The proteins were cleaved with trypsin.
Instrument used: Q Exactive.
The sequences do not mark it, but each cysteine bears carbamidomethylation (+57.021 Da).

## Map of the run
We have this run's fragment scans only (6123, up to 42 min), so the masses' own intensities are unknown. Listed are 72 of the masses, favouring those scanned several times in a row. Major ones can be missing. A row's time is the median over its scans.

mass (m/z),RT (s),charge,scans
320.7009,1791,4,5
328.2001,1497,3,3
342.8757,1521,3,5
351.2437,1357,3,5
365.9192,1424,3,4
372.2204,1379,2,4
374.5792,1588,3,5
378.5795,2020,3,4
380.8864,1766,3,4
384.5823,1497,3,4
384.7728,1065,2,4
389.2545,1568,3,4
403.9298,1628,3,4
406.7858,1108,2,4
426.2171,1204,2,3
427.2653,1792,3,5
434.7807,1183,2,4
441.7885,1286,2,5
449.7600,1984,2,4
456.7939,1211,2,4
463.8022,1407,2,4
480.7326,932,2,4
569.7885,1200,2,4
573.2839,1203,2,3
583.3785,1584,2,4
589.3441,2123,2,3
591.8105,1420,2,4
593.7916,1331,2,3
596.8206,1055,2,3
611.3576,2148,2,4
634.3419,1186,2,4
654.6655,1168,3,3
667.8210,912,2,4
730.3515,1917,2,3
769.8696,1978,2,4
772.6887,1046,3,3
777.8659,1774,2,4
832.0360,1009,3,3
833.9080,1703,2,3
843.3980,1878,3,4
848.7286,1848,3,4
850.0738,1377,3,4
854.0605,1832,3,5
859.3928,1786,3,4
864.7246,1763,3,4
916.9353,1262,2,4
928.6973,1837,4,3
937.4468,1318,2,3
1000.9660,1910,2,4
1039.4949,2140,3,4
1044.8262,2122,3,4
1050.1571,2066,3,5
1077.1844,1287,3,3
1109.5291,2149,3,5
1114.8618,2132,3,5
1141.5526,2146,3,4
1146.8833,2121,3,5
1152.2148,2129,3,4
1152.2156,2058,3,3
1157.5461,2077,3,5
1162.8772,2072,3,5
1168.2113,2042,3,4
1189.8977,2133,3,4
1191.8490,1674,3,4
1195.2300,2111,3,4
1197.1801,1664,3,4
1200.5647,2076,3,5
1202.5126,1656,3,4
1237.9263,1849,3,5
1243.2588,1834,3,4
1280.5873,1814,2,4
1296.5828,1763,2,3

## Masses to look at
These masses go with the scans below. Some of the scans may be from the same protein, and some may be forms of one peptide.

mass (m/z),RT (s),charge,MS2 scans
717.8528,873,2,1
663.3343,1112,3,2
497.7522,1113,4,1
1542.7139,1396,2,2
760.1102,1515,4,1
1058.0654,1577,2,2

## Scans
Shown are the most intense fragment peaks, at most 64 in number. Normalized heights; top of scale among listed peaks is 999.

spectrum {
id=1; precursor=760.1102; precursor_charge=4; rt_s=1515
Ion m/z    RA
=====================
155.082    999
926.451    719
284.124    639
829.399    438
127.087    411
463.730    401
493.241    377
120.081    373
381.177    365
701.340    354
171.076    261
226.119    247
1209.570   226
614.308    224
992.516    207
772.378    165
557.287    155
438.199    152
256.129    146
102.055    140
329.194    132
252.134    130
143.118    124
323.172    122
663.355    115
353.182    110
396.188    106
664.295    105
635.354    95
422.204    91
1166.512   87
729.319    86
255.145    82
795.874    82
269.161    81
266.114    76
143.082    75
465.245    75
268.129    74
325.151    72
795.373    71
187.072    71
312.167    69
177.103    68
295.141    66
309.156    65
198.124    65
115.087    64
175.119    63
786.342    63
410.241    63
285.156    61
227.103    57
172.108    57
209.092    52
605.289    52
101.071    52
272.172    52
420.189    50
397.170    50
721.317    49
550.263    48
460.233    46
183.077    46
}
Identified fragments:
m/z 175.119: y1 +R
m/z 272.172: y2 +P
m/z 329.194: y3 +G
m/z 460.233: y4 +M
m/z 557.287: y5 +P
m/z 614.308: y6 +G
m/z 701.340: y7 +S
m/z 255.145: y2-17
m/z 312.167: y3-17
m/z 143.118: a2
m/z 101.071: imm Q
m/z 102.055: imm E
m/z 120.081: imm F
Potential peptides:
  GIPGPPGSPGPQGFQ[+0.9840]GPPGEPGEPGSSGPMGPR, probability 40%
  GIPGPPGSPGPQ[+0.9840]GFQGPPGEPGEPGSSGPMGPR, probability 35%
  GIPGPPGSPGPQGFQGPPGEPGEPGSSGPMGPR as its M+1 isotope, probability 10%
The 1 Da shift has two readings: isotope or deamidation.

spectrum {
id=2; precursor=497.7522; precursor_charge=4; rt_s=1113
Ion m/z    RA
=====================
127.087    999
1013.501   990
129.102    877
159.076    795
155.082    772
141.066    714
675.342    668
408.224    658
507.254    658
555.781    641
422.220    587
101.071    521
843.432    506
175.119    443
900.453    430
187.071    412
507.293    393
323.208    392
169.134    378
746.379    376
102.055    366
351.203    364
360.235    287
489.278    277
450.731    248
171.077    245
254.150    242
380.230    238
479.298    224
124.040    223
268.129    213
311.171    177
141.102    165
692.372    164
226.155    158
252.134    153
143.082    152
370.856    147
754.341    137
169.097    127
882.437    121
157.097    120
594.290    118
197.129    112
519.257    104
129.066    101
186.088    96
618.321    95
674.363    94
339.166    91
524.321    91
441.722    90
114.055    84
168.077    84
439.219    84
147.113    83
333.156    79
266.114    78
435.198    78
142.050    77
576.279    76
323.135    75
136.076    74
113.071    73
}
Identified fragments:
m/z 175.119: y1 +R
m/z 360.235: y3 +GK
m/z 489.278: y4 +E
m/z 618.321: y5 +E
m/z 675.342: y6 +G
m/z 746.379: y7 +A
m/z 843.432: y8 +P
m/z 422.220: y8^2
m/z 900.453: y9 +G
m/z 450.731: y9^2
m/z 187.071: b2 +GE
m/z 882.437: y9-18
m/z 441.722: y9-18^2
m/z 266.114: b3-18
m/z 323.135: b4-18
m/z 159.076: a2
m/z 252.134: internal-PGP
m/z 101.071: imm Q
m/z 102.055: imm E
Potential peptides:
  GEPGPTGIQGPPGPAGEEGKR, probability 90%

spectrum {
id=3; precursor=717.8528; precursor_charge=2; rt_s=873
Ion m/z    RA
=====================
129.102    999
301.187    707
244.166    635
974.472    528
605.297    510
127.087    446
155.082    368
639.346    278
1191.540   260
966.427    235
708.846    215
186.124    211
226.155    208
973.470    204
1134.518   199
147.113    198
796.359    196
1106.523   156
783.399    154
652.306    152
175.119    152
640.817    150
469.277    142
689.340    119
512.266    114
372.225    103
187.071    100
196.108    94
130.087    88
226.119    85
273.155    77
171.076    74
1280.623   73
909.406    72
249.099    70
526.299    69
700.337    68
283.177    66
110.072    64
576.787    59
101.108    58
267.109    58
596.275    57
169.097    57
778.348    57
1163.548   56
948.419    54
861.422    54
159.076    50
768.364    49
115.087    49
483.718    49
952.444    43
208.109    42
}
Identified fragments:
m/z 147.113: y1 +K
m/z 244.166: y2 +P
m/z 301.187: y3 +G
m/z 469.277: y5 +AP
m/z 526.299: y6 +G
m/z 783.399: y9 +GP[+15.9949]S
m/z 576.787: y13^2
m/z 689.340: y16^2 +AGP
m/z 652.306: b8
m/z 909.406: b11 +GP[+15.9949]S
m/z 966.427: b12 +G
m/z 1134.518: b14 +AP
m/z 1191.540: b15 +G
m/z 129.102: y1-18
m/z 130.087: y1-17
m/z 226.155: y2-18
m/z 283.177: y3-18
m/z 948.419: b12-18
m/z 1106.523: a14
m/z 1163.548: a15
m/z 708.846: p-18^2
m/z 226.119: internal-AGP
m/z 101.108: imm K
Potential peptides:
  GAGPSGPQGP[+15.9949]SGAPGPK, probability 35%
  GAGPSGPQGP[+15.9949]SGPAGPK, probability 35%
  other, probability 30%
The peaks leave doubt about the order of one residue pair.

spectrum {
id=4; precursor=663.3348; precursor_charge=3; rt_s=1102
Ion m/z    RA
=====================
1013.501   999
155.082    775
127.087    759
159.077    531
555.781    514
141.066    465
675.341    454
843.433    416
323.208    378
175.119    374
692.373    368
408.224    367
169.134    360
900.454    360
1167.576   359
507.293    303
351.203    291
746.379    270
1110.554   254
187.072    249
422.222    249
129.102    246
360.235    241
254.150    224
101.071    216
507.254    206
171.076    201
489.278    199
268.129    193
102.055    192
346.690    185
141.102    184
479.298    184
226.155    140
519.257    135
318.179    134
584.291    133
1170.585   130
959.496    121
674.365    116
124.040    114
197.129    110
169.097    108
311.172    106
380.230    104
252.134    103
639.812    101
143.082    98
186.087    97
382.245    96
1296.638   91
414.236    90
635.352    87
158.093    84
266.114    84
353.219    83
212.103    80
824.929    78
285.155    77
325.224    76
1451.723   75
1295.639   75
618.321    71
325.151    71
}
Same neutral mass as scan 2, at another charge and at about the same time. Recurring here: that scan's y3, y4, y5, y6, y7, y8, y8^2 and y9.
Identified fragments:
m/z 175.119: y1 +R
m/z 360.235: y3 +GK
m/z 489.278: y4 +E
m/z 618.321: y5 +E
m/z 675.341: y6 +G
m/z 746.379: y7 +A
m/z 843.433: y8 +P
m/z 422.222: y8^2
m/z 900.454: y9 +G
m/z 187.072: b2 +GE
m/z 158.093: y1-17
m/z 266.114: b3-18
m/z 1295.639: b15-18
m/z 159.077: a2
m/z 252.134: internal-PGP
m/z 101.071: imm Q
m/z 102.055: imm E
m/z 1296.638: b15-18 isotope
Potential peptides:
  GEPGPTGIQGPPGPAGEEGKR, probability 90%

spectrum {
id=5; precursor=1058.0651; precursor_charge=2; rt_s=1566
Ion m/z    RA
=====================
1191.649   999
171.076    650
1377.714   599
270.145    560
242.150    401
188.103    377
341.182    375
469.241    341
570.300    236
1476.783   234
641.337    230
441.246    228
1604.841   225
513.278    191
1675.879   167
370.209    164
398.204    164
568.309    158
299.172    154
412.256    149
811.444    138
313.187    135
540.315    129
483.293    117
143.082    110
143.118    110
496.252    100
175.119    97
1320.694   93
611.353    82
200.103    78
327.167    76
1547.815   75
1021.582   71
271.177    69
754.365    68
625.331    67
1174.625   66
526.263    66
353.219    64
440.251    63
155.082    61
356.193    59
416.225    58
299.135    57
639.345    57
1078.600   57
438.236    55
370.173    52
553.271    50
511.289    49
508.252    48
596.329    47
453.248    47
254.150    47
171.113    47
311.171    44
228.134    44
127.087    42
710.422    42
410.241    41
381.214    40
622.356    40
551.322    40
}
Identified fragments:
m/z 175.119: y1 +R
m/z 641.337: y7
m/z 1021.582: y11
m/z 1078.600: y12 +G
m/z 1547.815: y17
m/z 1604.841: y18 +G
m/z 171.113: b2 +GI
m/z 511.289: b6
m/z 568.309: b7 +G
m/z 143.118: a2
m/z 483.293: a6
m/z 540.315: a7
Potential peptides:
  GIPGVSGSVGEPGPIGISGPPGAR, probability 90%

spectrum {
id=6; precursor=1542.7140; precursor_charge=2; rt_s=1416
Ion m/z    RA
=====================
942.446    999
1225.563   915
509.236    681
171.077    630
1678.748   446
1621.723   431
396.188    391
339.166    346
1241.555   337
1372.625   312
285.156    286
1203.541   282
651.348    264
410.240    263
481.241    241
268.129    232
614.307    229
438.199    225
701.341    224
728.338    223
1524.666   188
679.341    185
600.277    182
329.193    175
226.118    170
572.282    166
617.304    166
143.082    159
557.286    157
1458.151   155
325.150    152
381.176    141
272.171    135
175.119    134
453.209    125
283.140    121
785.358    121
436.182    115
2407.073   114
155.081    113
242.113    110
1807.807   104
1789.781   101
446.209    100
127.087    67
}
Identified fragments:
m/z 175.119: y1 +R
m/z 272.171: y2 +P
m/z 329.193: y3 +G
m/z 557.286: y5 +PM
m/z 614.307: y6 +G
m/z 701.341: y7 +S
m/z 942.446: y10 +PGS
m/z 1225.563: y13 +PGE
m/z 1524.666: y16 +P[+15.9949]GE
m/z 1621.723: y17 +P
m/z 1678.748: y18 +G
m/z 1203.541: y25^2
m/z 1372.625: y29^2
m/z 679.341: b8
m/z 1789.781: y19-17
m/z 651.348: a8
m/z 127.087: internal-GP-28
m/z 143.082: internal-P[+15.9949]G-28
m/z 155.081: internal-GP
m/z 171.077: internal-P[+15.9949]G
m/z 226.118: internal-PQ
m/z 242.113: internal-PGS
m/z 268.129: internal-P[+15.9949]GP
m/z 283.140: internal-GPQ
m/z 325.150: internal-GPP[+15.9949]G
m/z 339.166: internal-PPGS
m/z 381.176: internal-PGEP
m/z 396.188: internal-P[+15.9949]GPQ
m/z 438.199: internal-PGEPG
m/z 453.209: internal-P[+15.9949]GPQG
m/z 509.236: internal-P[+15.9949]GPPGS
m/z 600.277: internal-P[+15.9949]GPQGF
Potential peptides:
  GIP[+15.9949]GPPGSP[+15.9949]GPQGFQGPP[+15.9949]GEPGEPGSSGPMGPR, probability 25%
  GIPGPP[+15.9949]GSP[+15.9949]GPQGFQGPP[+15.9949]GEPGEPGSSGPMGPR, probability 5%
  other, probability 70%
Too few site-determining ions to place the modification firmly.

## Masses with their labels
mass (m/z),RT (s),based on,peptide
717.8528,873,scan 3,GAGPSGPQGP[+15.9949]SGAPGPK (only a guess)
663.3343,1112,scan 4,GEPGPTGIQGPPGPAGEEGKR
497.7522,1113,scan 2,GEPGPTGIQGPPGPAGEEGKR
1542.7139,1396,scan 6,GIP[+15.9949]GPPGSP[+15.9949]GPQGFQGPP[+15.9949]GEPGEPGSSGPMGPR (only a guess)
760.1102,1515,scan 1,GIPGPPGSPGPQGFQ[+0.9840]GPPGEPGEPGSSGPMGPR (uncertain)
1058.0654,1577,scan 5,GIPGVSGSVGEPGPIGISGPPGAR